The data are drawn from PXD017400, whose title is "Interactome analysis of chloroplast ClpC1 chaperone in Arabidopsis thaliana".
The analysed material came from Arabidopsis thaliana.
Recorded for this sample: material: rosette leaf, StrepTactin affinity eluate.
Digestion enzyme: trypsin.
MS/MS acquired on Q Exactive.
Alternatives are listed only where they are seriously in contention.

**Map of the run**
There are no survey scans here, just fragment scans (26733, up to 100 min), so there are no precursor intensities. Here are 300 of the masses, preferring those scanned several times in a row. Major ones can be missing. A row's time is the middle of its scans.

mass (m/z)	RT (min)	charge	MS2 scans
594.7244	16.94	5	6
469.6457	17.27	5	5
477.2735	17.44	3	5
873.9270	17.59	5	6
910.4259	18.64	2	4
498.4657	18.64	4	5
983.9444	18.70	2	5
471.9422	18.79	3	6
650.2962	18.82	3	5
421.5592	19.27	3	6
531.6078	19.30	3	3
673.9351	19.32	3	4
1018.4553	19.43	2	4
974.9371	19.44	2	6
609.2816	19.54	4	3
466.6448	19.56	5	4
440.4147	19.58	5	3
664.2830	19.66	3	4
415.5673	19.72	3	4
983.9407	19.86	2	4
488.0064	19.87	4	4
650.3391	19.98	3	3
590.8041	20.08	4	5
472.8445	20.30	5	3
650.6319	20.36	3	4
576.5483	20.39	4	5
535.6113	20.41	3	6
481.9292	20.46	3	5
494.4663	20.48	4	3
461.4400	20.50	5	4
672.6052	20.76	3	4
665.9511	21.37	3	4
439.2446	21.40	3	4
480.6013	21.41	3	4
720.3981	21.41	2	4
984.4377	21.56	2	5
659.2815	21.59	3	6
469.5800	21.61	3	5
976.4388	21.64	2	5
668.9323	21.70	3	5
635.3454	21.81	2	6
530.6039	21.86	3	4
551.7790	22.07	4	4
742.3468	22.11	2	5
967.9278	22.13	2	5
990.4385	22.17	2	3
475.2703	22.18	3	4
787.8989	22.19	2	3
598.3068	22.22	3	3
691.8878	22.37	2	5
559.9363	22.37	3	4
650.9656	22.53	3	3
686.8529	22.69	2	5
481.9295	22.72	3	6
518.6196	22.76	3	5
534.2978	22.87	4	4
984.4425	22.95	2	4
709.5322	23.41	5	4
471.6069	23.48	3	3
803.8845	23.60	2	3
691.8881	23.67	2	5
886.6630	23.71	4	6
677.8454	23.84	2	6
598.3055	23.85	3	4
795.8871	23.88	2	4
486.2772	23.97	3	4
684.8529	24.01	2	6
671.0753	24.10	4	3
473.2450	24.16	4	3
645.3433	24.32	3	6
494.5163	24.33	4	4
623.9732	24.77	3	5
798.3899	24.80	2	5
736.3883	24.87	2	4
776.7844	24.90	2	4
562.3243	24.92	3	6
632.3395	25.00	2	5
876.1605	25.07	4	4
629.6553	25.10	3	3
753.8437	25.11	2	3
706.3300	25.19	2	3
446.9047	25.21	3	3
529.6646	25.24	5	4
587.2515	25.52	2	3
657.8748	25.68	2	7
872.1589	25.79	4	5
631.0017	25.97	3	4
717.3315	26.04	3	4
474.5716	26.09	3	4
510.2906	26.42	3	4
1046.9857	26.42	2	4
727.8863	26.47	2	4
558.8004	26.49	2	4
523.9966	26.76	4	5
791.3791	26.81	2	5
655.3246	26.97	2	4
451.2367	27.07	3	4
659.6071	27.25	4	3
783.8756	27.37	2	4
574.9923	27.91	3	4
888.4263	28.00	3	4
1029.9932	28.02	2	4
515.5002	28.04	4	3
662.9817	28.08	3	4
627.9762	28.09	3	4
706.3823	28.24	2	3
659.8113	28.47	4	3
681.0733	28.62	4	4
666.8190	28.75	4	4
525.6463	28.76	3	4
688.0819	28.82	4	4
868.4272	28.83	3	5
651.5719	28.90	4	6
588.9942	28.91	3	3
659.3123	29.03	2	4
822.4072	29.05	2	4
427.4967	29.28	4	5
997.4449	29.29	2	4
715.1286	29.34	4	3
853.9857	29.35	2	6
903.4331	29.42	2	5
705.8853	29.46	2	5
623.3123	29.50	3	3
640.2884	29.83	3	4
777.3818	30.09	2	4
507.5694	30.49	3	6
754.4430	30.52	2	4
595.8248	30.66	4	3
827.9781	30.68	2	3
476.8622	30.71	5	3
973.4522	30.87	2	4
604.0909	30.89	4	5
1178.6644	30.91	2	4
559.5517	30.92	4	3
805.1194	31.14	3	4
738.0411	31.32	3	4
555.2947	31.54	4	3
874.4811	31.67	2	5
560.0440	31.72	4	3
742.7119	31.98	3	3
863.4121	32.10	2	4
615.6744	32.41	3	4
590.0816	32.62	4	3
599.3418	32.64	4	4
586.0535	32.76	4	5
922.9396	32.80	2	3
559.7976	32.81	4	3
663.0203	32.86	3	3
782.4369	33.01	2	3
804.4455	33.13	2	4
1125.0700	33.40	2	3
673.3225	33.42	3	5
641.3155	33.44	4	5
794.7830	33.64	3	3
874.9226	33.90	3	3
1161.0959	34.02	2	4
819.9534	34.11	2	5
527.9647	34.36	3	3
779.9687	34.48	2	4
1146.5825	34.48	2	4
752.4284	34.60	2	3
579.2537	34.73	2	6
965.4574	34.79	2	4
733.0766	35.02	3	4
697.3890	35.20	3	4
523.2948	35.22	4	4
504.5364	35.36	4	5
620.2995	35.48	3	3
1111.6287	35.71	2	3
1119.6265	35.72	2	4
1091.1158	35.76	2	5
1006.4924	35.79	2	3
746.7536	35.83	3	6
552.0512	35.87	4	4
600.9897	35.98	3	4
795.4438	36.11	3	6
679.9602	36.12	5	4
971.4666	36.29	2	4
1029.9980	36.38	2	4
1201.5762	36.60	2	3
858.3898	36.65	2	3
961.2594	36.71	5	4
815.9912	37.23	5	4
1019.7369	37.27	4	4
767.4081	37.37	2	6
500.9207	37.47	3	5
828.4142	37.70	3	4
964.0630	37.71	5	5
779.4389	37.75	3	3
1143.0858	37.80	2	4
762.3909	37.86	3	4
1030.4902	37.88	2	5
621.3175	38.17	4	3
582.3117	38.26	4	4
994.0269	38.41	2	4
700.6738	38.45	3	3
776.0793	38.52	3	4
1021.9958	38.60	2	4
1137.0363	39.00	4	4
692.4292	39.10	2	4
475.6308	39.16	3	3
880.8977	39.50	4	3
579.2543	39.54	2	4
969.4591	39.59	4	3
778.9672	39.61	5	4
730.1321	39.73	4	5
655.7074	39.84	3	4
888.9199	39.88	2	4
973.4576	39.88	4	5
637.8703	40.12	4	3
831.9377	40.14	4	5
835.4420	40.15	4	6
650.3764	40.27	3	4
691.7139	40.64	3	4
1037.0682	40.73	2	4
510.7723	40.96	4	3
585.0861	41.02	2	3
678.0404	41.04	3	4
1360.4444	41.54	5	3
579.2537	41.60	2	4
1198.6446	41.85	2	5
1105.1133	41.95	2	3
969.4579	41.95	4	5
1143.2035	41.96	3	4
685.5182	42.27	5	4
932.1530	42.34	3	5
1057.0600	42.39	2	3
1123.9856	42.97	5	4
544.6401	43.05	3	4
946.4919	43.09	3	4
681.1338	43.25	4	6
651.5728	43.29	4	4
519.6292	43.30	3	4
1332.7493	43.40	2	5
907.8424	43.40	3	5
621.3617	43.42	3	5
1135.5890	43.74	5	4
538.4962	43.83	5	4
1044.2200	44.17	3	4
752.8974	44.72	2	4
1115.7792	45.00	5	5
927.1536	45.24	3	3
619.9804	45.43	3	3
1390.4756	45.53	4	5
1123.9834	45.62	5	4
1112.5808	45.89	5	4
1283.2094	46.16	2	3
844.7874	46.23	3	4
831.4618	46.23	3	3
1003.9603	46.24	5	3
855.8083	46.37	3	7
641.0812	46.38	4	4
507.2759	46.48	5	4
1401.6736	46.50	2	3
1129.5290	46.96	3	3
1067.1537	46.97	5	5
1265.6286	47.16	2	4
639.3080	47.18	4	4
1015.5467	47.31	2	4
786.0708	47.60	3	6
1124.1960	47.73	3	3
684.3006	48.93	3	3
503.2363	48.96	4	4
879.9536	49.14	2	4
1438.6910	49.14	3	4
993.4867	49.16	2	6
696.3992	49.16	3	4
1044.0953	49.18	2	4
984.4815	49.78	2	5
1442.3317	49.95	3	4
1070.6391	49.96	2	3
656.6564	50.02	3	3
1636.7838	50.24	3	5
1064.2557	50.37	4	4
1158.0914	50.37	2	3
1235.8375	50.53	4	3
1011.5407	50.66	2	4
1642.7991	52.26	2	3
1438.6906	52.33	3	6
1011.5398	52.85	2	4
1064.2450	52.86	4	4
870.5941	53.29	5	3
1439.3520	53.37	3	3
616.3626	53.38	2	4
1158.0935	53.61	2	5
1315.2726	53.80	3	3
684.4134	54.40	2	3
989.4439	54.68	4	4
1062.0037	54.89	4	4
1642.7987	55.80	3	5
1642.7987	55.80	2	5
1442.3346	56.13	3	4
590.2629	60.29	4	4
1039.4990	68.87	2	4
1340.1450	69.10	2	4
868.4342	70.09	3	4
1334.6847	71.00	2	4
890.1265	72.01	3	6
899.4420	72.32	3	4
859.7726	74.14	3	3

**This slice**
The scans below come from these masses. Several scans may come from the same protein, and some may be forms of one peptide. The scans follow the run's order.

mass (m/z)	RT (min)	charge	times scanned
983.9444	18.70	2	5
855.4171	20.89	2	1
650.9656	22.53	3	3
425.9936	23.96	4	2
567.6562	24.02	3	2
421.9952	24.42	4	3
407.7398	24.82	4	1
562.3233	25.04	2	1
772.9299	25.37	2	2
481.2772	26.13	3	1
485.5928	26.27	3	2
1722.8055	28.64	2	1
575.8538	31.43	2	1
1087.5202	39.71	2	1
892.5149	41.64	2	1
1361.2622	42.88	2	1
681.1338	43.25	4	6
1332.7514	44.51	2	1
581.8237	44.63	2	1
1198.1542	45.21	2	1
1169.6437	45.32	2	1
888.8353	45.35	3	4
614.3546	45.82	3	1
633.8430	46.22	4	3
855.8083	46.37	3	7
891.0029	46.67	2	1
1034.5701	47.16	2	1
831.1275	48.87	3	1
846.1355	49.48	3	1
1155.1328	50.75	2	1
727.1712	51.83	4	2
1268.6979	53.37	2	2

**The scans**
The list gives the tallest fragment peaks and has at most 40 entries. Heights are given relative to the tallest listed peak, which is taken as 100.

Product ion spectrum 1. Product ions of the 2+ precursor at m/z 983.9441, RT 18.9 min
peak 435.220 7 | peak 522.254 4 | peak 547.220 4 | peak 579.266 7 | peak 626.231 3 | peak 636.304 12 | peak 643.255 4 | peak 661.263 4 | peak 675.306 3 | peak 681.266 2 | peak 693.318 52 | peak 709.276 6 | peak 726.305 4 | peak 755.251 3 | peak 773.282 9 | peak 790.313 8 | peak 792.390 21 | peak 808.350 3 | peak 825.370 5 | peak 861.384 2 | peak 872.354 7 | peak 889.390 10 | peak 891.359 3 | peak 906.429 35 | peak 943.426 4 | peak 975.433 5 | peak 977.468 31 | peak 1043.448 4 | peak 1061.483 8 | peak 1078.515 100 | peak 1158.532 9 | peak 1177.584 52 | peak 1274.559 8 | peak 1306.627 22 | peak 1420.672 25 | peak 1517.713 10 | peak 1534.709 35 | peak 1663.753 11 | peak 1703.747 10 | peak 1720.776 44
Sequence: M(+15.99)VGENNEVTANVGGGSSSNK (secure)
Annotated peaks:
- 435.220: y4
- 522.254: y5
- 693.318: y8
- 792.390: y9
- 906.429: y10
- 977.468: y11
- 1078.515: y12
- 1177.584: y13
- 1306.627: y14
- 1420.672: y15
- 1534.709: y16
- 1663.753: y17
- 1720.776: y18
- 547.220: b5
- 661.263: b6
- 790.313: b7
- 675.306: y8-H2O
- 1061.483: y12-NH3
- 1703.747: y18-NH3
- 643.255: b6-H2O
- 726.305: b7-CH4SO
- 773.282: b7-NH3
- 872.354: b8-NH3
- 1043.448: b10-H2O
- 975.433: precursor-NH3 2+

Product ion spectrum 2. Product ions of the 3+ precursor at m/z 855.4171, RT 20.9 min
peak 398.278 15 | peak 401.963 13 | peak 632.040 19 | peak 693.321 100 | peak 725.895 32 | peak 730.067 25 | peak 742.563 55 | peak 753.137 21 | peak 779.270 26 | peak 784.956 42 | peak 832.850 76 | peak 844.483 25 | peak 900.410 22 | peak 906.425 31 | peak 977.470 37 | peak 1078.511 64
Relative to scan 1, this peptide measures about 597.36 Da heavier. Shared peaks include that scan's y8, y10, y11 and y12.
Sequence: TQVIRM(+15.99)VGENNEVTANVGGGSSSNK (uncertain)
Annotated peaks:
- 693.321: y8
- 906.425: y10
- 977.470: y11
- 1078.511: y12
- 844.483: b7

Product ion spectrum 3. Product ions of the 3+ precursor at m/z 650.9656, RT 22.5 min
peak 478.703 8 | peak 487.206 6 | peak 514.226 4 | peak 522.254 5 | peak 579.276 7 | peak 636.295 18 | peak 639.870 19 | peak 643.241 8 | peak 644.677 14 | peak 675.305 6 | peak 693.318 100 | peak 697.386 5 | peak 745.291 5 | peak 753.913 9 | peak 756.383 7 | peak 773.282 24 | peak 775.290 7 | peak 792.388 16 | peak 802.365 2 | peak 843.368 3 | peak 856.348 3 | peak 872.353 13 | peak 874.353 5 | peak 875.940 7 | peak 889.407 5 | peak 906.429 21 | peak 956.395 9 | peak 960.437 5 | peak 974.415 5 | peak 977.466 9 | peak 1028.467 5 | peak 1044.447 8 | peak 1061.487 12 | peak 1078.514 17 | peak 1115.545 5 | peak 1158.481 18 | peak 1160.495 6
Compared with scan 1, this peptide measures about 16.00 Da lighter. Shared peaks include scan 1's y5, y8, y9, y10, y11 and y12.
Sequence: MVGENNEVTANVGGGSSSNK (probable)
Annotated peaks:
- 522.254: y5
- 579.276: y6
- 636.295: y7
- 693.318: y8
- 792.388: y9
- 906.429: y10
- 977.466: y11
- 1078.514: y12
- 675.305: y8-H2O
- 889.407: y10-NH3
- 960.437: y11-NH3
- 1061.487: y12-NH3
- 856.348: b8-NH3

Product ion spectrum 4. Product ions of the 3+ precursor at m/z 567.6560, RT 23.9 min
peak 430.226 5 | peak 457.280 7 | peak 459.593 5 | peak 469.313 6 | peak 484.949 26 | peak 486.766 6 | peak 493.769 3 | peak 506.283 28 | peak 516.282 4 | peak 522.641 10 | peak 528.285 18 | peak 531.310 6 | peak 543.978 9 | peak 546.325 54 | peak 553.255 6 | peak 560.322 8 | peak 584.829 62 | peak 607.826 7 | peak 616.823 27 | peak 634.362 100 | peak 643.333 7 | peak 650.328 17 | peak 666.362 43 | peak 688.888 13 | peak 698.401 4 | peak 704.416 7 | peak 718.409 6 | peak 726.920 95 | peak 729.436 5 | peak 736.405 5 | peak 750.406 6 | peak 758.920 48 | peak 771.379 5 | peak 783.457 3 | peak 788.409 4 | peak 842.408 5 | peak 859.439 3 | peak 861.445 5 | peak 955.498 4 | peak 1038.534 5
Sequence: AIK(+57.02)VIM(+15.99)LAQEEARR (probable)
Annotated peaks:
- 531.310: y4
- 788.409: y6
- 859.439: y7
- 430.226: y7 2+
- 486.766: y8 2+
- 616.823: y10 2+
- 666.362: y11 2+
- 758.920: y12 2+
- 506.283: y12 3+
- 543.978: y13 3+
- 469.313: b4
- 729.436: b6
- 457.280: b8 2+
- 771.379: y6-NH3
- 842.408: y7-NH3
- 955.498: y8-NH3
- 584.829: y10-CH4SO 2+
- 607.826: y10-H2O 2+
- 634.362: y11-CH4SO 2+
- 726.920: y12-CH4SO 2+
- 750.406: y12-NH3 2+
- 546.325: precursor-CH4SO 3+

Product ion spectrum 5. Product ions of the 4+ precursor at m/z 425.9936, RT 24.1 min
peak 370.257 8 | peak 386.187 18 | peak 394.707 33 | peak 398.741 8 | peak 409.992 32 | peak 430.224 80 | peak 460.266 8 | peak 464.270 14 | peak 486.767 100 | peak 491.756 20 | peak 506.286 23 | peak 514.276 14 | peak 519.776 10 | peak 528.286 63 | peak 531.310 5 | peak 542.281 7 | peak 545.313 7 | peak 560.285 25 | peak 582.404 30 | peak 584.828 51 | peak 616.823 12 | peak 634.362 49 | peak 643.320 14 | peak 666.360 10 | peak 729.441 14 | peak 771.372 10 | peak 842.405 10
The same neutral mass as scan 4, in a different charge state and at about the same time. Recurring here: that scan's b6, y4, y7 2+, y8 2+, y10 2+, y11 2+ and y12 3+.
Sequence: AIK(+57.02)VIM(+15.99)LAQEEARR (uncertain) / (+57.02)-AIKVIM(+15.99)LAQEEARR (outside chance)
Annotated peaks (top candidate):
- 531.310: y4
- 394.707: y6 2+
- 430.224: y7 2+
- 486.767: y8 2+
- 560.285: y9 2+
- 616.823: y10 2+
- 666.360: y11 2+
- 506.286: y12 3+
- 582.404: b5
- 729.441: b6
- 514.276: y4-NH3
- 643.320: y5-NH3
- 771.372: y6-NH3
- 386.187: y6-NH3 2+
- 842.405: y7-NH3
- 528.286: y9-CH4SO 2+
- 584.828: y10-CH4SO 2+
- 634.362: y11-CH4SO 2+
- 409.992: precursor-CH4SO 4+
- 545.313: K(+57.02)VIM(+15.99) internal

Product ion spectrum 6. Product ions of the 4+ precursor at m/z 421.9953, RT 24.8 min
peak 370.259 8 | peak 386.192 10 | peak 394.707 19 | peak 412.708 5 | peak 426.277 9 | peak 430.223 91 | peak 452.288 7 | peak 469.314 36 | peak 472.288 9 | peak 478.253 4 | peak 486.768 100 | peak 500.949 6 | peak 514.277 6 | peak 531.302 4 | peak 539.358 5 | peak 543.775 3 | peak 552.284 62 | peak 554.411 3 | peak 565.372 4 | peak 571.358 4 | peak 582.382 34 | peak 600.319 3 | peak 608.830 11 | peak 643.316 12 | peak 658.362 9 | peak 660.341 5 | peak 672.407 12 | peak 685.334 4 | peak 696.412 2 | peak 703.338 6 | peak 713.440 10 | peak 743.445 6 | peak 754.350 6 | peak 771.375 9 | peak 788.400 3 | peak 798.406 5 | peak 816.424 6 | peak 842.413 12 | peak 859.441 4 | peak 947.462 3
Relative to scan 4, the neutral mass is about 15.99 Da lighter. Recurring here: that scan's b4, y4, y6, y7, y7 2+ and y8 2+. Moved by the same mass, divided by the ion's charge: that scan's b6 to 713.440, y10 2+ to 608.830, y11 2+ to 658.362, y12 3+ to 500.949.
Sequence: AIK(+57.02)VIMLAQEEARR (uncertain) / (+57.02)-AIKVIMLAQEEARR (outside chance)
Annotated peaks (top candidate):
- 531.302: y4
- 660.341: y5
- 788.400: y6
- 394.707: y6 2+
- 859.441: y7
- 430.223: y7 2+
- 486.768: y8 2+
- 552.284: y9 2+
- 608.830: y10 2+
- 658.362: y11 2+
- 500.949: y12 3+
- 469.314: b4
- 713.440: b6
- 514.277: y4-NH3
- 643.316: y5-NH3
- 771.375: y6-NH3
- 386.192: y6-NH3 2+
- 842.413: y7-NH3
- 478.253: y8-NH3 2+
- 543.775: y9-NH3 2+
- 600.319: y10-NH3 2+
- 452.288: b4-NH3
- 565.372: b5-NH3
- 696.412: b6-NH3

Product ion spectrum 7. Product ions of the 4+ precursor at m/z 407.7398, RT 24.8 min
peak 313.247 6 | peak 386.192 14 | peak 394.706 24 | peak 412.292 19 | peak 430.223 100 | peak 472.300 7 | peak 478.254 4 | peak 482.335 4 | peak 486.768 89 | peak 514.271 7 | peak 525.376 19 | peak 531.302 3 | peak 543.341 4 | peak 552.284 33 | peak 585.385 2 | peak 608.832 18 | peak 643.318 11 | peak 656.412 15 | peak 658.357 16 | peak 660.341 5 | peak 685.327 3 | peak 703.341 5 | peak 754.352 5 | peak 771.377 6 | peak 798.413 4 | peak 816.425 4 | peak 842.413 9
Compared with scan 4, this peptide measures about 73.02 Da lighter. The peaks in common include scan 4's y4, y7 2+ and y8 2+. Shifted by that mass: scan 4's b6 to 656.412.
Sequence: AIKVIMLAQEEARR (secure)
Annotated peaks:
- 531.302: y4
- 660.341: y5
- 394.706: y6 2+
- 430.223: y7 2+
- 486.768: y8 2+
- 552.284: y9 2+
- 608.832: y10 2+
- 658.357: y11 2+
- 412.292: b4
- 525.376: b5
- 656.412: b6
- 514.271: y4-NH3
- 643.318: y5-NH3
- 771.377: y6-NH3
- 386.192: y6-NH3 2+
- 842.413: y7-NH3
- 478.254: y8-NH3 2+

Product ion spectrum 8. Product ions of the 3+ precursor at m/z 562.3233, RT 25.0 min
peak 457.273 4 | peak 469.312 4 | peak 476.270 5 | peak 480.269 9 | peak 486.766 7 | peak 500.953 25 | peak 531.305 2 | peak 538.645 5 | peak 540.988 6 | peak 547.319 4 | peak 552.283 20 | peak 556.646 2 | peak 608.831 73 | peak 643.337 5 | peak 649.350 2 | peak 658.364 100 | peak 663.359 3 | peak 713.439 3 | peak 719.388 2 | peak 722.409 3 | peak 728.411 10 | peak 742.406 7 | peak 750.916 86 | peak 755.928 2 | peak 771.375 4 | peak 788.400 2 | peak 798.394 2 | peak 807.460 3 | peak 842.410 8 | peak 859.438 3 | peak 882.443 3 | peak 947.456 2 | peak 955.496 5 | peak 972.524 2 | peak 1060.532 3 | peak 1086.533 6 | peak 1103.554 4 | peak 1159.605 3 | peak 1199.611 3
Relative to scan 7, the neutral mass is about 57.02 Da heavier. Shared peaks include that scan's y4, y8 2+, y9 2+, y10 2+ and y11 2+. Shifted by that mass: that scan's b4 to 469.312, b6 to 713.439.
Sequence: AIK(+57.02)VIMLAQEEARR (favoured)
Annotated peaks:
- 531.305: y4
- 788.400: y6
- 859.438: y7
- 972.524: y8
- 486.766: y8 2+
- 1103.554: y9
- 552.283: y9 2+
- 608.831: y10 2+
- 658.364: y11 2+
- 750.916: y12 2+
- 500.953: y12 3+
- 807.460: y13 2+
- 538.645: y13 3+
- 469.312: b4
- 713.439: b6
- 755.928: b13 2+
- 771.375: y6-NH3
- 842.410: y7-NH3
- 955.496: y8-NH3
- 1086.533: y9-NH3
- 1199.611: y10-NH3
- 649.350: y11-H2O 2+
- 742.406: y12-NH3 2+
- 556.646: precursor-NH3 3+

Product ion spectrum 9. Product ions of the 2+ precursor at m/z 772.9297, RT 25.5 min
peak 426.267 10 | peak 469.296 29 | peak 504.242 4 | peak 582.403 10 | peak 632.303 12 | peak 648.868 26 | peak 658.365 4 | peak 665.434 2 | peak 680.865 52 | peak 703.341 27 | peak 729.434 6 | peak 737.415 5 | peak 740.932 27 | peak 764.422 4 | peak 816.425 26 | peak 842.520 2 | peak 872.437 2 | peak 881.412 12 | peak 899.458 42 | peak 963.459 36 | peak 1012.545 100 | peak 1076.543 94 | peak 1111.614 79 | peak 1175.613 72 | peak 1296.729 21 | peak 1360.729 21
Relative to scan 4, the neutral mass is about 156.10 Da lighter. Shared peaks include that scan's b6. Shifted by that mass, divided by the ion's charge: scan 4's y6 to 632.303 (y5 here), y7 to 703.341 (y6 here), y12 2+ to 680.865 (y11 2+ here).
Sequence: AIK(+57.02)VIM(+15.99)LAQEEAR (probable)
Annotated peaks:
- 504.242: y4
- 632.303: y5
- 703.341: y6
- 816.425: y7
- 963.459: y8
- 1076.543: y9
- 1175.613: y10
- 1360.729: y11
- 680.865: y11 2+
- 737.415: y12 2+
- 582.403: b5
- 729.434: b6
- 842.520: b7
- 899.458: y8-CH4SO
- 1012.545: y9-CH4SO
- 1111.614: y10-CH4SO
- 1296.729: y11-CH4SO
- 648.868: y11-CH4SO 2+
- 665.434: b6-CH4SO
- 740.932: precursor-CH4SO 2+
- 764.422: precursor-NH3 2+

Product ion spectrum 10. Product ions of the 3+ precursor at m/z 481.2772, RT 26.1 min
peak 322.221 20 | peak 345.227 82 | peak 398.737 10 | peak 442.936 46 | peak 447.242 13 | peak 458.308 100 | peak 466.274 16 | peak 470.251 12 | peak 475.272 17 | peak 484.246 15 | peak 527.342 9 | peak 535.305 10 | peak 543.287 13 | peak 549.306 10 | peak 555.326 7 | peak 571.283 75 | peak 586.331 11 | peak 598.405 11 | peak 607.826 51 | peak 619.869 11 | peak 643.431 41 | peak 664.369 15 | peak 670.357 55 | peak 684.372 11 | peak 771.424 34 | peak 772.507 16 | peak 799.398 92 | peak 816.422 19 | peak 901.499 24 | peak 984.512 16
Sequence: DARVEVEK(+57.02)IIGR (uncertain)
Annotated peaks:
- 345.227: y3
- 458.308: y4
- 643.431: y5
- 322.221: y5 2+
- 442.936: y11 3+
- 571.283: b5
- 670.357: b6
- 799.398: b7
- 984.512: b8
- 549.306: b9 2+
- 619.869: y10-NH3 2+
- 484.246: b8-NH3 2+
- 475.272: precursor-H2O 3+

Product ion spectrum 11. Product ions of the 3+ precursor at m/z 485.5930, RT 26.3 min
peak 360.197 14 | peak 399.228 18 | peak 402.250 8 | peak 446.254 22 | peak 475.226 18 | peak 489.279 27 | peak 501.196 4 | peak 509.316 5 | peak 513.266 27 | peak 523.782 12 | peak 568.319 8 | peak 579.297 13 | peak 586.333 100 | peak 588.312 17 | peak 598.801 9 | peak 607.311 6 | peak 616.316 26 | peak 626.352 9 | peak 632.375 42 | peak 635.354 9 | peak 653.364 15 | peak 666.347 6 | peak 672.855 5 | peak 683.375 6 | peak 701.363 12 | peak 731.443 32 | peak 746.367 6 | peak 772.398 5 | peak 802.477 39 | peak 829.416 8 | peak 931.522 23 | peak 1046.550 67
Sequence: (+57.02)-VLENLGADPSNIR (favoured) / VLE(+57.02)NLGADPSNIR (outside chance)
Annotated peaks (top candidate):
- 402.250: y3
- 489.279: y4
- 586.333: y5
- 701.363: y6
- 772.398: y7
- 829.416: y8
- 399.228: b3
- 513.266: b4
- 626.352: b5
- 683.375: b6
- 568.319: y5-H2O
- 666.347: b6-NH3

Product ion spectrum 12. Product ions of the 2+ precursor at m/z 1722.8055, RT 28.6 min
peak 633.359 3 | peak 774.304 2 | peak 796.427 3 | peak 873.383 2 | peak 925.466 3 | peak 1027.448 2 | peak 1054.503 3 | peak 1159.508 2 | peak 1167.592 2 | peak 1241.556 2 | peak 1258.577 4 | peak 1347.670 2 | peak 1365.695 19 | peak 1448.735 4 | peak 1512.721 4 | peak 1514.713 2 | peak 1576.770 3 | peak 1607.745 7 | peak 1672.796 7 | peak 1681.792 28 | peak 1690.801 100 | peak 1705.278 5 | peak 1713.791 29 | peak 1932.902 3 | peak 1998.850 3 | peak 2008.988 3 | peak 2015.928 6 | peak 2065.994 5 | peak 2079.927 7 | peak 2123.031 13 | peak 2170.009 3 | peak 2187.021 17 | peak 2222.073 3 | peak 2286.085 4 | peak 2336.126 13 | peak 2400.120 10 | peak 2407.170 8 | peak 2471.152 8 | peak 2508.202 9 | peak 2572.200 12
Against scan 3, the neutral mass is about 1493.72 Da heavier. Moved by the same mass: scan 3's y8 to 2187.021 (y21 here), y9 to 2286.085 (y22 here), y10 to 2400.120 (y23 here), y11 to 2471.152 (y24 here), y12 to 2572.200 (y25 here).
Sequence: MVGENNEVTANVGGGSSSNKM(+15.99)PTLEEYGTNLTK (secure)
Annotated peaks:
- 633.359: y6
- 796.427: y7
- 925.466: y8
- 1054.503: y9
- 1167.592: y10
- 1365.695: y12
- 1512.721: y13
- 2015.928: y18
- 2187.021: y21
- 2286.085: y22
- 2400.120: y23
- 2471.152: y24
- 2572.200: y25
- 1514.713: y29 2+
- 1607.745: y31 2+
- 774.304: b7
- 873.383: b8
- 1159.508: b11
- 1258.577: b12
- 1932.902: b20
- 2079.927: b21
- 1347.670: y12-H2O
- 1448.735: y13-CH4SO
- 2008.988: y19-CH4SO
- 2065.994: y20-CH4SO
- 2123.031: y21-CH4SO
- 2170.009: y21-NH3
- 2336.126: y23-CH4SO
- 2407.170: y24-CH4SO
- 1027.448: b10-H2O
- 1241.556: b12-NH3
- 1690.801: precursor-CH4SO 2+
- 1713.791: precursor-H2O 2+

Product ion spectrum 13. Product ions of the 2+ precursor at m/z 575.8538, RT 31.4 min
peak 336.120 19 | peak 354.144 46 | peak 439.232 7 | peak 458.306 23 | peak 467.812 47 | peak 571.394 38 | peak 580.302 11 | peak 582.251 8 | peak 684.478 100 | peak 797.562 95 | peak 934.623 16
Sequence: SEHLLLGLLR (secure)
Annotated peaks:
- 458.306: y4
- 571.394: y5
- 684.478: y6
- 797.562: y7
- 934.623: y8
- 467.812: y8 2+
- 354.144: b3
- 580.302: b5

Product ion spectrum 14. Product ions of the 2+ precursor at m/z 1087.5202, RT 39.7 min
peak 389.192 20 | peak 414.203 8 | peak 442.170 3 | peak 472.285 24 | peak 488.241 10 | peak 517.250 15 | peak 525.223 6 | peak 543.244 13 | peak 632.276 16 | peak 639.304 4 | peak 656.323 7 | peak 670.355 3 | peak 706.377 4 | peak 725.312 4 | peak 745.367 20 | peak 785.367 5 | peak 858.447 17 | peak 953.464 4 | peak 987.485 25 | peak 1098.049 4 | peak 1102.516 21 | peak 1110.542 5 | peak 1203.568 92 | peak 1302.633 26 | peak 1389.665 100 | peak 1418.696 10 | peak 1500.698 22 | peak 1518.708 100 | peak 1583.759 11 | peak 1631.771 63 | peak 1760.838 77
Sequence: NADIELESVTDEIIDNNGGR (secure)
Annotated peaks:
- 517.250: y5
- 632.276: y6
- 745.367: y7
- 858.447: y8
- 987.485: y9
- 1102.516: y10
- 1203.568: y11
- 1302.633: y12
- 1389.665: y13
- 1518.708: y14
- 1631.771: y15
- 1760.838: y16
- 414.203: b4
- 543.244: b5
- 656.323: b6
- 785.367: b7
- 1500.698: y14-H2O
- 639.304: b6-NH3
- 953.464: b9-H2O

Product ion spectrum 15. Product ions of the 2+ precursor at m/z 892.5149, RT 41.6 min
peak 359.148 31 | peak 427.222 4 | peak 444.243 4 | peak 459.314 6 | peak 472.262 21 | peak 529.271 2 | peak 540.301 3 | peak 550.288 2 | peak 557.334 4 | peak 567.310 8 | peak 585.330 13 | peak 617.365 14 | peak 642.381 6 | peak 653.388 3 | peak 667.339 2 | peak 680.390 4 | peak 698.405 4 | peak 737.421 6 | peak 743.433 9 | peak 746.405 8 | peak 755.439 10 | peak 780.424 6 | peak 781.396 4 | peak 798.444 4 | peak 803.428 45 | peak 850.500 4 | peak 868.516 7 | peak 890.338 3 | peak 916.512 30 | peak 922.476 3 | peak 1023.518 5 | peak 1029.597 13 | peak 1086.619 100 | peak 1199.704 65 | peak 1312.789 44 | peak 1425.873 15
Sequence: TEQILLGLIGEGTGIAAK (secure)
Annotated peaks:
- 617.365: y7
- 746.405: y8
- 803.428: y9
- 916.512: y10
- 1029.597: y11
- 1086.619: y12
- 1199.704: y13
- 1312.789: y14
- 1425.873: y15
- 585.330: b5
- 698.405: b6
- 755.439: b7
- 868.516: b8
- 567.310: b5-H2O
- 737.421: b7-H2O
- 850.500: b8-H2O
- 557.334: a5

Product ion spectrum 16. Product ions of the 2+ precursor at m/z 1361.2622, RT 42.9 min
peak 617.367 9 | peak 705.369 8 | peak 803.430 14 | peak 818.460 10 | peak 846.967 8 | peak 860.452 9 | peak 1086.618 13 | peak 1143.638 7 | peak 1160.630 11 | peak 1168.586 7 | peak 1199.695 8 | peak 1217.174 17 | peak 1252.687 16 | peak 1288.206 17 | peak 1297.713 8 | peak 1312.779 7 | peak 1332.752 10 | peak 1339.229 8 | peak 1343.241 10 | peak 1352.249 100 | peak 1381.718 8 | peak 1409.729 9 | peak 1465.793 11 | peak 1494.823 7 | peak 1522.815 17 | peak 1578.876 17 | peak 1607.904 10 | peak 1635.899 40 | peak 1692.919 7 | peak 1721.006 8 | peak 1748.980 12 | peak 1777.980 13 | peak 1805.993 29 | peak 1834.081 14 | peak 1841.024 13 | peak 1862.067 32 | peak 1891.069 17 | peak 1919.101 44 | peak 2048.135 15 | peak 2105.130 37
Sequence: RLGH(+57.02)NFVGTEQILLGLIGEGTGIAAK (uncertain) / (+57.02)-RLGHNFVGTEQILLGLIGEGTGIAAK (outside chance) / RLGHNFVGTE(+57.02)QILLGLIGEGTGIAAK (outside chance)
Annotated peaks (top candidate):
- 617.367: y7
- 803.430: y9
- 1086.618: y12
- 1199.695: y13
- 1312.779: y14
- 1841.024: y19
- 1168.586: b10
- 1409.729: b12
- 1522.815: b13
- 1635.899: b14
- 818.460: b14 2+
- 1692.919: b15
- 846.967: b15 2+
- 1805.993: b16
- 1919.101: b17
- 2105.130: b19
- 1160.630: b22 2+
- 1217.174: b23 2+
- 1252.687: b24 2+
- 1288.206: b25 2+
- 1494.823: a13
- 1607.904: a14
- 1352.249: precursor-H2O 2+

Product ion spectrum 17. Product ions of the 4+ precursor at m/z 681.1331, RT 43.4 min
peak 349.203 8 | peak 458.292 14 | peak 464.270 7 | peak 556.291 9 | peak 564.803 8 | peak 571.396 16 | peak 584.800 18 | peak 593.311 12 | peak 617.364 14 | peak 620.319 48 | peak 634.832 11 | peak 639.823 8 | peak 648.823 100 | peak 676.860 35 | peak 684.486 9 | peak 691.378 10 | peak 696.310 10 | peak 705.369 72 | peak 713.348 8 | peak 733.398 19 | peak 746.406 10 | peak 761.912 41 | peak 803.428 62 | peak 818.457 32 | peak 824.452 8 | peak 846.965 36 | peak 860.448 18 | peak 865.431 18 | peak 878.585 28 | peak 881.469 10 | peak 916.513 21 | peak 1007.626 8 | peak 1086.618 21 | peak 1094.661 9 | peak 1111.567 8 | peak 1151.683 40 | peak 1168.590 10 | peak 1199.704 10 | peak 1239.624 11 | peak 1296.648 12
Relative to scan 15, the neutral mass is about 937.49 Da heavier. The peaks in common include scan 15's y7, y8, y9, y10, y12 and y13.
Sequence: RLGHNFVGTE(+57.02)QILLGLIGEGTGIAAK (uncertain) / RLGH(+57.02)NFVGTEQILLGLIGEGTGIAAK (outside chance)
Annotated peaks (top candidate):
- 617.364: y7
- 746.406: y8
- 803.428: y9
- 916.513: y10
- 1086.618: y12
- 1199.704: y13
- 464.270: b4
- 824.452: b7
- 881.469: b8
- 1168.590: b10
- 584.800: b10 2+
- 1296.648: b11
- 648.823: b11 2+
- 705.369: b12 2+
- 761.912: b13 2+
- 818.457: b14 2+
- 846.965: b15 2+
- 639.823: b11-H2O 2+

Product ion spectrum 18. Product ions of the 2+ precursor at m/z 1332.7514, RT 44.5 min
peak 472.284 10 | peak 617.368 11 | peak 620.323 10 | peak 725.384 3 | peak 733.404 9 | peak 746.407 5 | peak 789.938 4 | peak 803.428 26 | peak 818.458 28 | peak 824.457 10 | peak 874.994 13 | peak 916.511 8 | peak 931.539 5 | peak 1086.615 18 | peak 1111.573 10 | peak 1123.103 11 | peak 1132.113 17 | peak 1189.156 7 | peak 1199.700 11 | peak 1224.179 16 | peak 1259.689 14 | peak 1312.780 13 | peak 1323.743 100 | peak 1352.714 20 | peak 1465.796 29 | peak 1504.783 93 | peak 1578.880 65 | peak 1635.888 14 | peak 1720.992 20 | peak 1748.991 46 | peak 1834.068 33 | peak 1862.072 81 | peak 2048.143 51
Relative to scan 15, the neutral mass is about 880.47 Da heavier. Recurring here: that scan's y7, y8, y9, y10, y12, y13 and y14. Shifted by that mass: scan 15's b5 to 1465.796 (b13 here), b6 to 1578.880 (b14 here), b7 to 1635.888 (b15 here), b8 to 1748.991 (b16 here).
Sequence: RLGHNFVGTEQILLGLIGEGTGIAAK (secure)
Annotated peaks:
- 617.368: y7
- 746.407: y8
- 803.428: y9
- 916.511: y10
- 1086.615: y12
- 1199.700: y13
- 1312.780: y14
- 725.384: b6
- 824.457: b7
- 1111.573: b10
- 1352.714: b12
- 1465.796: b13
- 733.404: b13 2+
- 1578.880: b14
- 789.938: b14 2+
- 1635.888: b15
- 818.458: b15 2+
- 1748.991: b16
- 874.994: b16 2+
- 1862.072: b17
- 931.539: b17 2+
- 2048.143: b19
- 1132.113: b22 2+
- 1224.179: b24 2+
- 1259.689: b25 2+
- 1189.156: y24-H2O 2+
- 1123.103: b22-H2O 2+
- 1720.992: a16
- 1834.068: a17
- 1323.743: precursor-H2O 2+

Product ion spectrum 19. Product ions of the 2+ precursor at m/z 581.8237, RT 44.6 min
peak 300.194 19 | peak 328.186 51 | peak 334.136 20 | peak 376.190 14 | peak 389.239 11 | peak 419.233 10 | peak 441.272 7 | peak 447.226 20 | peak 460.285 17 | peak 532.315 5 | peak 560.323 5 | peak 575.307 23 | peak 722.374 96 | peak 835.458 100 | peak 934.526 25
Sequence: DLVLSNFIIE (favoured)
Annotated peaks:
- 722.374: y6
- 835.458: y7
- 934.526: y8
- 328.186: b3
- 441.272: b4
- 300.194: a3

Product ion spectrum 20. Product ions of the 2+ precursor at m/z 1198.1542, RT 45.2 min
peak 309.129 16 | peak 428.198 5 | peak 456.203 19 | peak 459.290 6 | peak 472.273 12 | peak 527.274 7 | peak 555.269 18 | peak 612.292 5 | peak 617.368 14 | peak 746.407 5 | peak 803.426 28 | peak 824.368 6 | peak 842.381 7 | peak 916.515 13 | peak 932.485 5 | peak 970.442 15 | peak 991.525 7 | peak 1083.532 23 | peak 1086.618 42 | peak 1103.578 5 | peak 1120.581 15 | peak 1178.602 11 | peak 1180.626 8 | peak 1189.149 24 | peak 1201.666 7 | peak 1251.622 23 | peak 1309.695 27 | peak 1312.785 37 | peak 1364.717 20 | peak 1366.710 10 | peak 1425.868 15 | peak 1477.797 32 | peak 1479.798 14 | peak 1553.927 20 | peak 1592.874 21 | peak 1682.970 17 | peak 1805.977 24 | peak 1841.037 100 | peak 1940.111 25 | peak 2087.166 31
Against scan 18, the neutral mass is about 269.19 Da lighter. The peaks in common include scan 18's y7, y8, y9, y10, y12 and y14. Moved by the same mass: that scan's b7 to 555.269 (b5 here), b10 to 842.381 (b8 here), b12 to 1083.532 (b10 here), b14 to 1309.695 (b12 here), b15 to 1366.710 (b13 here).
Sequence: GHNFVGTEQILLGLIGEGTGIAAK (secure)
Annotated peaks:
- 459.290: y5
- 617.368: y7
- 746.407: y8
- 803.426: y9
- 916.515: y10
- 1086.618: y12
- 1312.785: y14
- 1425.868: y15
- 1553.927: y16
- 1682.970: y17
- 1841.037: y19
- 1940.111: y20
- 2087.166: y21
- 309.129: b3
- 456.203: b4
- 555.269: b5
- 612.292: b6
- 842.381: b8
- 970.442: b9
- 1083.532: b10
- 1309.695: b12
- 1366.710: b13
- 1479.798: b14
- 1592.874: b15
- 824.368: b8-H2O
- 1178.602: b11-H2O
- 527.274: a5
- 1189.149: precursor-H2O 2+

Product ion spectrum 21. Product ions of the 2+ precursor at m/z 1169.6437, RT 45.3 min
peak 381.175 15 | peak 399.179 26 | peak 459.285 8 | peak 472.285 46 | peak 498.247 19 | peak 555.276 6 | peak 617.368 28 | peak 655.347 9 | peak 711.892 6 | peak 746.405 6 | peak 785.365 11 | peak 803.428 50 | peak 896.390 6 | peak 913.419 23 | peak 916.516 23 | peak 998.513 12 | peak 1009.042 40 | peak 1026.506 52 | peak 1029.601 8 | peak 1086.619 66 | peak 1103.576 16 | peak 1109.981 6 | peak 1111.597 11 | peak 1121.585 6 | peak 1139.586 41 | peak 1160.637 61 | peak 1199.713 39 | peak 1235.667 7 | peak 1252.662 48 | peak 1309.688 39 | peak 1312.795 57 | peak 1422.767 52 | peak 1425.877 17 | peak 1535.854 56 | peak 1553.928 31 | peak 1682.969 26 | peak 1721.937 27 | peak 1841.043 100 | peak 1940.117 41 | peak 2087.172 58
Against scan 20, the neutral mass is about 57.02 Da lighter. The peaks in common include scan 20's y12, y14, y15, y16, y17, y19, y20 and y21. Shifted by that mass: scan 20's b4 to 399.179 (b3 here), b5 to 498.247 (b4 here), b6 to 555.276 (b5 here), b8 to 785.365 (b7 here), b9 to 913.419 (b8 here).
Sequence: HNFVGTEQILLGLIGEGTGIAAK (secure)
Annotated peaks:
- 459.285: y5
- 617.368: y7
- 746.405: y8
- 803.428: y9
- 916.516: y10
- 1029.601: y11
- 1086.619: y12
- 1199.713: y13
- 1312.795: y14
- 1425.877: y15
- 1553.928: y16
- 1682.969: y17
- 1841.043: y19
- 1940.117: y20
- 2087.172: y21
- 399.179: b3
- 498.247: b4
- 555.276: b5
- 785.365: b7
- 913.419: b8
- 1026.506: b9
- 1139.586: b10
- 1252.662: b11
- 1309.688: b12
- 655.347: b12 2+
- 1422.767: b13
- 711.892: b13 2+
- 1535.854: b14
- 1721.937: b16
- 896.390: b8-NH3
- 1121.585: b10-H2O
- 998.513: a9
- 1111.597: a10
- 1160.637: precursor-H2O 2+

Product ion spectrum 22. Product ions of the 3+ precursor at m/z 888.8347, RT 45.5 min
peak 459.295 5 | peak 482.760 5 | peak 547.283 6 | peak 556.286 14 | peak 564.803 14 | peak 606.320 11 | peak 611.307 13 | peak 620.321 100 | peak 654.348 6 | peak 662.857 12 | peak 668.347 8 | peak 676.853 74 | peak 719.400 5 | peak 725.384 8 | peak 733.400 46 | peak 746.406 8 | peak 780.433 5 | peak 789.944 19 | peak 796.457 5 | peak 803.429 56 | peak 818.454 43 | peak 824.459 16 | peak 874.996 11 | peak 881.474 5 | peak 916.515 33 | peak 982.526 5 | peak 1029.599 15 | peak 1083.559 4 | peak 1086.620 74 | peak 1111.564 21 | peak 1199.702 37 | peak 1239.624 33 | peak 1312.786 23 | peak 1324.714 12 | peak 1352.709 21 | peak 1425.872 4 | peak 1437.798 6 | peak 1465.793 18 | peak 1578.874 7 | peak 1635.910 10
Same neutral mass as scan 18, at another charge. Recurring here: that scan's b15 2+, b16 2+, y8, y9, y10, y12, y13 and y14.
Sequence: RLGHNFVGTEQILLGLIGEGTGIAAK (secure)
Annotated peaks:
- 459.295: y5
- 746.406: y8
- 803.429: y9
- 916.515: y10
- 1029.599: y11
- 1086.620: y12
- 1199.702: y13
- 1312.786: y14
- 1425.872: y15
- 725.384: b6
- 824.459: b7
- 881.474: b8
- 982.526: b9
- 1111.564: b10
- 556.286: b10 2+
- 1239.624: b11
- 620.321: b11 2+
- 1352.709: b12
- 676.853: b12 2+
- 1465.793: b13
- 733.400: b13 2+
- 1578.874: b14
- 789.944: b14 2+
- 1635.910: b15
- 818.454: b15 2+
- 874.996: b16 2+
- 482.760: b9-H2O 2+
- 547.283: b10-H2O 2+
- 611.307: b11-H2O 2+
- 668.347: b12-NH3 2+
- 796.457: a7
- 1324.714: a12
- 1437.798: a13

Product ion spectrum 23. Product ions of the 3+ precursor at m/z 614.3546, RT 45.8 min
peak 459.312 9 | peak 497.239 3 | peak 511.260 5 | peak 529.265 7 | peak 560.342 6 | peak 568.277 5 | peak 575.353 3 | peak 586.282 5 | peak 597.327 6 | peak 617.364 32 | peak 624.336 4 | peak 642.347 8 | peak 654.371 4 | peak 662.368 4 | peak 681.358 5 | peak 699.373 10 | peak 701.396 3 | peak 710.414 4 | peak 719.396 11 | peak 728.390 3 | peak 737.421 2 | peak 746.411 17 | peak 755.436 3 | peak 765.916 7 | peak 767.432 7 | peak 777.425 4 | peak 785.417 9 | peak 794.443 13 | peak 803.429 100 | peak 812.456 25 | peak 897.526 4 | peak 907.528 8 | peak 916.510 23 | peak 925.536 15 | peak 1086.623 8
Compared with scan 15, this peptide measures about 57.03 Da heavier. The peaks in common include that scan's y7, y8, y9, y10 and y12. Moved by the same mass: scan 15's b5 to 642.347 (b6 here), b6 to 755.436 (b7 here), b7 to 812.456 (b8 here), b8 to 925.536 (b9 here).
Sequence: GTEQILLGLIGEGTGIAAK (secure)
Annotated peaks:
- 560.342: y6
- 617.364: y7
- 746.411: y8
- 803.429: y9
- 916.510: y10
- 1086.623: y12
- 529.265: b5
- 642.347: b6
- 755.436: b7
- 812.456: b8
- 925.536: b9
- 728.390: y8-H2O
- 785.417: y9-H2O
- 511.260: b5-H2O
- 624.336: b6-H2O
- 737.421: b7-H2O
- 794.443: b8-H2O
- 907.528: b9-H2O

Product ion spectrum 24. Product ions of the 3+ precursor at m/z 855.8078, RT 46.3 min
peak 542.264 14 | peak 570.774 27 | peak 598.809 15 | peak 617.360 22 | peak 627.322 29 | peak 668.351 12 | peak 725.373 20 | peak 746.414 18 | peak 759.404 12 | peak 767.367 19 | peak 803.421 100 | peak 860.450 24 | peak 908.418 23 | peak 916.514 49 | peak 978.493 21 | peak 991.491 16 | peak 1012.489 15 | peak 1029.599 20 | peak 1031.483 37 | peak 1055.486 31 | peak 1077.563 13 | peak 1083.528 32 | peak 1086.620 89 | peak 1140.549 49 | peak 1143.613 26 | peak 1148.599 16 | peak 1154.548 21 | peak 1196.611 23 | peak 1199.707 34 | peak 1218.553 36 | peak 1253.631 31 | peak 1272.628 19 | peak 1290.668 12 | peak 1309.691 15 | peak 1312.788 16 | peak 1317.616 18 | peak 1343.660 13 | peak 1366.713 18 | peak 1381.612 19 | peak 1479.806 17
Against scan 22, this peptide measures about 99.08 Da lighter. Recurring here: scan 22's y8, y9, y10, y11, y12, y13 and y14. Moved by the same mass, divided by the ion's charge: that scan's b7 to 725.373, b10 to 1012.489 (b9 here), b11 to 1140.549 (b10 here), b11 2+ to 570.774 (b10 2+ here), b12 to 1253.631 (b11 here).
Sequence: LGHNFVGTE(+57.02)QILLGLIGEGTGIAAK (favoured) / LGH(+57.02)NFVGTEQILLGLIGEGTGIAAK (outside chance)
Annotated peaks (top candidate):
- 617.360: y7
- 746.414: y8
- 803.421: y9
- 916.514: y10
- 1029.599: y11
- 1086.620: y12
- 1199.707: y13
- 1312.788: y14
- 668.351: b6
- 725.373: b7
- 1012.489: b9
- 1140.549: b10
- 570.774: b10 2+
- 1253.631: b11
- 627.322: b11 2+
- 1366.713: b12
- 1479.806: b13

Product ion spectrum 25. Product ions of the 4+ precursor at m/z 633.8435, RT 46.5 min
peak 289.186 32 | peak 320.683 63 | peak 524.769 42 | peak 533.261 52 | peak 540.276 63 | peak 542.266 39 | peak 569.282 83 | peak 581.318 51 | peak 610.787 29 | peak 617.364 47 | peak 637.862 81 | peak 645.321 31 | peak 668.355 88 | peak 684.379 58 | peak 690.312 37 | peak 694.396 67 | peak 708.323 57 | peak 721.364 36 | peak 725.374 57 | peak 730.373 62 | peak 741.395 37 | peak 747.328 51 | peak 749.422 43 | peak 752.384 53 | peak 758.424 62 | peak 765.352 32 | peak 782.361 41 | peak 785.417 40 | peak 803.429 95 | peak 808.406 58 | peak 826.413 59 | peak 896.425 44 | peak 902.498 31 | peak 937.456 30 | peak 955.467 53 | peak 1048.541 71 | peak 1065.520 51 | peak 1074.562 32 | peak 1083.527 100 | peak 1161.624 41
Sequence: no reliable match

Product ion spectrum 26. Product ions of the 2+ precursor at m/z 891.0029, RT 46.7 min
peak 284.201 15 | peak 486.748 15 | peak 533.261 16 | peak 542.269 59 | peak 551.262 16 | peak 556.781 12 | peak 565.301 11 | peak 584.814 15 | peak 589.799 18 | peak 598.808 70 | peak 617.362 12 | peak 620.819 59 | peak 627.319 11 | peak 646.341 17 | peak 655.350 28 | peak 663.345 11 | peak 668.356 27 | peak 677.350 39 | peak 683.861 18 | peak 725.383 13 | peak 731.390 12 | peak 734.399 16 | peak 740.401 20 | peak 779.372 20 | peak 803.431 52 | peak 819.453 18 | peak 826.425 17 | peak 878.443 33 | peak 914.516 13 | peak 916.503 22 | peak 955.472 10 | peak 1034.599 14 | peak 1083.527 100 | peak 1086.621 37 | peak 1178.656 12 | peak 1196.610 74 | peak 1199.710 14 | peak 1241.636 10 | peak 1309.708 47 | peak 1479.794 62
Sequence: LGHNFVGTEQILLGLIG (secure)
Annotated peaks:
- 668.356: b6
- 725.383: b7
- 826.425: b8
- 955.472: b9
- 1083.527: b10
- 542.269: b10 2+
- 1196.610: b11
- 598.808: b11 2+
- 1309.708: b12
- 655.350: b12 2+
- 1479.794: b14
- 740.401: b14 2+
- 284.201: y3-H2O
- 533.261: b10-H2O 2+
- 589.799: b11-H2O 2+
- 646.341: b12-H2O 2+
- 731.390: b14-H2O 2+

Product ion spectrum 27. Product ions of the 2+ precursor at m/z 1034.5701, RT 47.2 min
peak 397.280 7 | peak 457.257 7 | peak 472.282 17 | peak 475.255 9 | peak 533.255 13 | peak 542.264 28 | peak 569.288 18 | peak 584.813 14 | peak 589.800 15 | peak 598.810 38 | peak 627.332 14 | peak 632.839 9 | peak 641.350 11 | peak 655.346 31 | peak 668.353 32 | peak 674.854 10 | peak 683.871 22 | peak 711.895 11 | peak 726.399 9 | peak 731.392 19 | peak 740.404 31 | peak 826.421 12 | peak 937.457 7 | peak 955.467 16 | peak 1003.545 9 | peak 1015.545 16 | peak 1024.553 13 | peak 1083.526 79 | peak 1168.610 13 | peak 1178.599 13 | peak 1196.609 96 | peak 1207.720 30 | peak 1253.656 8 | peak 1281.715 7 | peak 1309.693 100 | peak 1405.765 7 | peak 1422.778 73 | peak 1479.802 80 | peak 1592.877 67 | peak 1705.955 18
Relative to scan 26, this peptide measures about 287.13 Da heavier. Recurring here: scan 26's b10, b10 2+, b11, b11 2+, b12, b12 2+, b14 and b14 2+.
Sequence: LGHNFVGTEQILLGLIGEGT (probable)
Annotated peaks:
- 569.288: b5
- 668.353: b6
- 826.421: b8
- 955.467: b9
- 1083.526: b10
- 542.264: b10 2+
- 1196.609: b11
- 598.810: b11 2+
- 1309.693: b12
- 655.346: b12 2+
- 1422.778: b13
- 711.895: b13 2+
- 1479.802: b14
- 740.404: b14 2+
- 1592.877: b15
- 1705.955: b16
- 937.457: b9-H2O
- 533.255: b10-H2O 2+
- 1178.599: b11-H2O
- 589.800: b11-H2O 2+
- 1405.765: b13-NH3
- 731.392: b14-H2O 2+
- 1168.610: a11
- 397.280: ILLG internal

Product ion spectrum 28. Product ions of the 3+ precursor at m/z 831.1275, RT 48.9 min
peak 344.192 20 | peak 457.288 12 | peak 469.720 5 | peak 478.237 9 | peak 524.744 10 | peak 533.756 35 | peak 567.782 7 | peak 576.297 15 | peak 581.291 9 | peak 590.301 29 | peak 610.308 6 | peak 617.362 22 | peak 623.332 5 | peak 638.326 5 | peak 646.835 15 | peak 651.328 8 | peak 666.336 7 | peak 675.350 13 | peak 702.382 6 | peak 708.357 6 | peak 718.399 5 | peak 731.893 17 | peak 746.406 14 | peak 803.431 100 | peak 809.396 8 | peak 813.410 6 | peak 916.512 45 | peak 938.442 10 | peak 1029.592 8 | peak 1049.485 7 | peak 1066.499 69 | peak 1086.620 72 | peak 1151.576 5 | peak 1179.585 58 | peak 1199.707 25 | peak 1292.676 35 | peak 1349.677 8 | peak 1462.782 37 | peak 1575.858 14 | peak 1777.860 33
Against scan 20, the neutral mass is about 96.07 Da heavier. Shared peaks include that scan's y7, y8, y9, y10 and y12. Shifted by that mass: that scan's b5 to 651.328 (b6 here), b6 to 708.357 (b7 here), b8 to 938.442 (b9 here), b9 to 1066.499 (b10 here), b10 to 1179.585 (b11 here).
Sequence: LGHN(-17.03)FVGTEQILLGLIGEGTGIAAK (favoured)
Annotated peaks:
- 617.362: y7
- 746.406: y8
- 803.431: y9
- 916.512: y10
- 1029.592: y11
- 1086.620: y12
- 1199.707: y13
- 651.328: b6
- 708.357: b7
- 809.396: b8
- 938.442: b9
- 469.720: b9 2+
- 1066.499: b10
- 533.756: b10 2+
- 1179.585: b11
- 590.301: b11 2+
- 1292.676: b12
- 646.835: b12 2+
- 1462.782: b14
- 731.893: b14 2+
- 1575.858: b15
- 1049.485: b10-NH3
- 524.744: b10-H2O 2+
- 581.291: b11-H2O 2+
- 638.326: b12-NH3 2+
- 623.332: a6

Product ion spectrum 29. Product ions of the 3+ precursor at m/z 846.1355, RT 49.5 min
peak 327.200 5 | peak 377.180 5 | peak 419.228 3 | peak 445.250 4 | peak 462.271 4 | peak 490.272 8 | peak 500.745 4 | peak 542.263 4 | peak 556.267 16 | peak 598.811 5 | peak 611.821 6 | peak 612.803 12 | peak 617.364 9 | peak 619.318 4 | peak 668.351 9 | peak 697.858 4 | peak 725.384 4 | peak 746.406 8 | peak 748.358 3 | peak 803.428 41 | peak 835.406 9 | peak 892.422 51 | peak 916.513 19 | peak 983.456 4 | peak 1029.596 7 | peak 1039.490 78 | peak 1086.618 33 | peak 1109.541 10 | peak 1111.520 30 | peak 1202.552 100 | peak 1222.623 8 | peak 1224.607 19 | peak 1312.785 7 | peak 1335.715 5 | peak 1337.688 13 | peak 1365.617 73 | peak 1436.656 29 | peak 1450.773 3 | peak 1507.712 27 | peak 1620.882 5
Compared with scan 22, the neutral mass is about 128.10 Da lighter. Shared peaks include scan 22's y8, y9, y10, y11, y12 and y14. Moved by the same mass, divided by the ion's charge: scan 22's b10 to 983.456 (b9 here), b11 to 1111.520 (b10 here), b11 2+ to 556.267 (b10 2+ here), b12 to 1224.607 (b11 here), b12 2+ to 612.803 (b11 2+ here).
Sequence: LGHNFVGT(+27.99)EQILLGLIGEGTGIAAK (probable)
Annotated peaks:
- 617.364: y7
- 746.406: y8
- 803.428: y9
- 916.513: y10
- 1029.596: y11
- 1086.618: y12
- 1312.785: y14
- 668.351: b6
- 983.456: b9
- 1111.520: b10
- 556.267: b10 2+
- 1224.607: b11
- 612.803: b11 2+
- 1337.688: b12
- 1450.773: b13
- 1620.882: b15

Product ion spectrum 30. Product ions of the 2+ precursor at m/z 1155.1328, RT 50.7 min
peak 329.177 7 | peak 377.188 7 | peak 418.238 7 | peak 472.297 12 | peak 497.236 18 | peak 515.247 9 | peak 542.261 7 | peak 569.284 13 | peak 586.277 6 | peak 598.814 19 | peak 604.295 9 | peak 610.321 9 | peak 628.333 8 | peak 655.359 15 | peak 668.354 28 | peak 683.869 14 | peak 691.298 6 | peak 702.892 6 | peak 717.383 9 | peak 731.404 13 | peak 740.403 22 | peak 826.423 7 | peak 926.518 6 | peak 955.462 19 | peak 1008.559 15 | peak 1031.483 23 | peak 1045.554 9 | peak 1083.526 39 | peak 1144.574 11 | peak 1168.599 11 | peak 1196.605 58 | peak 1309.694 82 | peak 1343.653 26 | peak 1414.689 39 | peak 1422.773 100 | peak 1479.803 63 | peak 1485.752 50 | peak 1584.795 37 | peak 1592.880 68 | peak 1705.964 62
Compared with scan 27, the neutral mass is about 241.13 Da heavier. Recurring here: that scan's b11 2+, b12, b12 2+, b13, b14, b14 2+, b15 and b16.
Sequence: LGHNFVGTEQILLGLIGEGTGIA (secure)
Annotated peaks:
- 418.238: y5
- 604.295: y7
- 717.383: y8
- 569.284: b5
- 668.354: b6
- 826.423: b8
- 955.462: b9
- 1083.526: b10
- 1196.605: b11
- 598.814: b11 2+
- 1309.694: b12
- 655.359: b12 2+
- 1422.773: b13
- 1479.803: b14
- 740.403: b14 2+
- 1592.880: b15
- 1705.964: b16
- 586.277: y7-H2O
- 702.892: b13-H2O 2+
- 731.404: b14-H2O 2+
- 1045.554: b21-NH3 2+

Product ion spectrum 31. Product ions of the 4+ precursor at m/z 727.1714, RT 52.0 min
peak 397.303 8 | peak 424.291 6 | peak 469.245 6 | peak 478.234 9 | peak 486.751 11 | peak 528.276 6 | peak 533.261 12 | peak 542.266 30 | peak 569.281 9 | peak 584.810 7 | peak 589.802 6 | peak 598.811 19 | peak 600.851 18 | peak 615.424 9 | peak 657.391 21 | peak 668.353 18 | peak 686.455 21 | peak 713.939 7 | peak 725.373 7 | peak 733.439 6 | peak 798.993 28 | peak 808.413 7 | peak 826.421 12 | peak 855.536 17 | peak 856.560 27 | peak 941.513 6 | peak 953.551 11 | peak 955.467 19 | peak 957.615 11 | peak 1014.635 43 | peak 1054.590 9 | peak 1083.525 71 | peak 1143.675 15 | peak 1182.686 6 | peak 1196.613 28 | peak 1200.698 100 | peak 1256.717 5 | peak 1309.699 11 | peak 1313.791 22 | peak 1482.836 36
Relative to scan 30, the neutral mass is about 596.41 Da heavier. Recurring here: scan 30's b5, b6, b8, b9, b10, b11, b11 2+ and b12. Moved by the same mass: that scan's y5 to 1014.635 (y10 here), y7 to 1200.698 (y12 here), y8 to 1313.791 (y13 here).
Sequence: LGHNFVGTEQILLGLIGEGTGIAAK(+57.02)VLK (favoured) / LGHNFVGTEQILLGLIGEGTGIAAKVLK(+57.02) (outside chance)
Annotated peaks (top candidate):
- 615.424: y5
- 686.455: y6
- 856.560: y8
- 957.615: y9
- 1014.635: y10
- 1143.675: y11
- 1200.698: y12
- 600.851: y12 2+
- 1313.791: y13
- 657.391: y13 2+
- 713.939: y14 2+
- 798.993: y16 2+
- 855.536: y17 2+
- 569.281: b5
- 668.353: b6
- 725.373: b7
- 826.421: b8
- 955.467: b9
- 478.234: b9 2+
- 1083.525: b10
- 542.266: b10 2+
- 1196.613: b11
- 598.811: b11 2+
- 1309.699: b12
- 1182.686: y12-H2O
- 733.439: y15-H2O 2+
- 808.413: b8-H2O
- 533.261: b10-H2O 2+
- 589.802: b11-H2O 2+

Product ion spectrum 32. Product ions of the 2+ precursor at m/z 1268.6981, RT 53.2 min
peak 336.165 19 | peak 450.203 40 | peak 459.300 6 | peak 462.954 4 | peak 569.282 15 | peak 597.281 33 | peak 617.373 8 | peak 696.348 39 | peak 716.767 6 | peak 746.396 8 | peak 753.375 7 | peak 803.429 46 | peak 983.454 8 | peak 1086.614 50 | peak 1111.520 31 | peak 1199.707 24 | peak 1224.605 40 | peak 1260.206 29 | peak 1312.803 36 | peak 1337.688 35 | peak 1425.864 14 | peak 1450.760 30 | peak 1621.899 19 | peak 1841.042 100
The same neutral mass as scan 29, in a different charge state, but 4 min later. A modification may sit on another residue here, which would move the fragments between the two sites. Recurring here: that scan's b11, b12, b13, y7, y8, y9, y12 and y14.
Sequence: (+27.99)-LGHNFVGTEQILLGLIGEGTGIAAK (probable)
Annotated peaks:
- 459.300: y5
- 617.373: y7
- 746.396: y8
- 803.429: y9
- 1086.614: y12
- 1199.707: y13
- 1312.803: y14
- 1425.864: y15
- 1841.042: y19
- 336.165: b3
- 450.203: b4
- 597.281: b5
- 696.348: b6
- 753.375: b7
- 983.454: b9
- 1111.520: b10
- 1224.605: b11
- 1337.688: b12
- 1450.760: b13
- 569.282: a5

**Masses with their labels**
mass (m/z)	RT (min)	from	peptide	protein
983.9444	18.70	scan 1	M(+15.99)VGENNEVTANVGGGSSSNK	CLPC1
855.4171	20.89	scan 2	TQVIRM(+15.99)VGENNEVTANVGGGSSSNK (uncertain)	CLPC1, if the peptide is right
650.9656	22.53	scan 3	MVGENNEVTANVGGGSSSNK	CLPC1
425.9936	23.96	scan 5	AIK(+57.02)VIM(+15.99)LAQEEARR (site uncertain)	CLPC1
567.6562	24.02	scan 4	AIK(+57.02)VIM(+15.99)LAQEEARR	CLPC1
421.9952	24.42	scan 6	AIK(+57.02)VIMLAQEEARR (site uncertain)	CLPC1
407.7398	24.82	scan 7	AIKVIMLAQEEARR	CLPC1
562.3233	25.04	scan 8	AIK(+57.02)VIMLAQEEARR (uncertain)	CLPC1, if the peptide is right
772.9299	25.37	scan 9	AIK(+57.02)VIM(+15.99)LAQEEAR	CLPC1
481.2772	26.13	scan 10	DARVEVEK(+57.02)IIGR (only a guess)	CLPC1, if the peptide is right
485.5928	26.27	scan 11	(+57.02)-VLENLGADPSNIR (uncertain)	CLPC1 (or a close relative), if the peptide is right
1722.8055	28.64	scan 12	MVGENNEVTANVGGGSSSNKM(+15.99)PTLEEYGTNLTK	CLPC1
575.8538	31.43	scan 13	SEHLLLGLLR	CLPC1 (or a close relative)
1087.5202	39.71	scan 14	NADIELESVTDEIIDNNGGR	EX1
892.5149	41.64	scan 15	TEQILLGLIGEGTGIAAK	CLPC1 (or a close relative)
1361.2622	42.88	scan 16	RLGH(+57.02)NFVGTEQILLGLIGEGTGIAAK (only a guess)	CLPC1 (or a close relative), if the peptide is right
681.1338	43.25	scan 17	RLGHNFVGTE(+57.02)QILLGLIGEGTGIAAK (uncertain)	CLPC1 (or a close relative), if the peptide is right
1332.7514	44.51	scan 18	RLGHNFVGTEQILLGLIGEGTGIAAK	CLPC1 (or a close relative)
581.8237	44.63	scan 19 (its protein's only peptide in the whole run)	DLVLSNFIIE (uncertain)	beta-galactosidase (A0A7G2EWN3), if the peptide is right (rests on one peptide)
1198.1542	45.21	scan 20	GHNFVGTEQILLGLIGEGTGIAAK	CLPC1 (or a close relative)
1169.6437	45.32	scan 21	HNFVGTEQILLGLIGEGTGIAAK	CLPC1 (or a close relative)
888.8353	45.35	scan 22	RLGHNFVGTEQILLGLIGEGTGIAAK	CLPC1 (or a close relative)
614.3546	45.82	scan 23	GTEQILLGLIGEGTGIAAK	CLPC1 (or a close relative)
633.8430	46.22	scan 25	no label	-
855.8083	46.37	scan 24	LGHNFVGTE(+57.02)QILLGLIGEGTGIAAK (uncertain)	CLPC1 (or a close relative), if the peptide is right
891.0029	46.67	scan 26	LGHNFVGTEQILLGLIG	CLPC1 (or a close relative)
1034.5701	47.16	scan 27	LGHNFVGTEQILLGLIGEGT	CLPC1 (or a close relative)
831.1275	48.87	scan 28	LGHN(-17.03)FVGTEQILLGLIGEGTGIAAK (uncertain)	CLPC1 (or a close relative), if the peptide is right
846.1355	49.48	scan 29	LGHNFVGT(+27.99)EQILLGLIGEGTGIAAK	CLPC1 (or a close relative)
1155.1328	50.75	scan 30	LGHNFVGTEQILLGLIGEGTGIA	CLPC1 (or a close relative)
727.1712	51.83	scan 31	LGHNFVGTEQILLGLIGEGTGIAAK(+57.02)VLK (uncertain)	CLPC1 (or a close relative), if the peptide is right
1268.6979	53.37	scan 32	(+27.99)-LGHNFVGTEQILLGLIGEGTGIAAK	CLPC1 (or a close relative)

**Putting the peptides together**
- Scans 1, 3, 4, 5, 6, 7, 9, 12, 13, 15, 18, 20, 21, 22, 23, 26, 27, 29, 30 and 32: 14 peptides of Chaperone protein ClpC1, chloroplastic (CLPC1, Q9FI56). These scans cover residues 102-140, 198-207 and 234-266 of its 929 residues. 10 of the peptides could also come from a close relative. Scans 2, 8, 10, 11, 16, 17, 24, 28 and 31 may belong here too.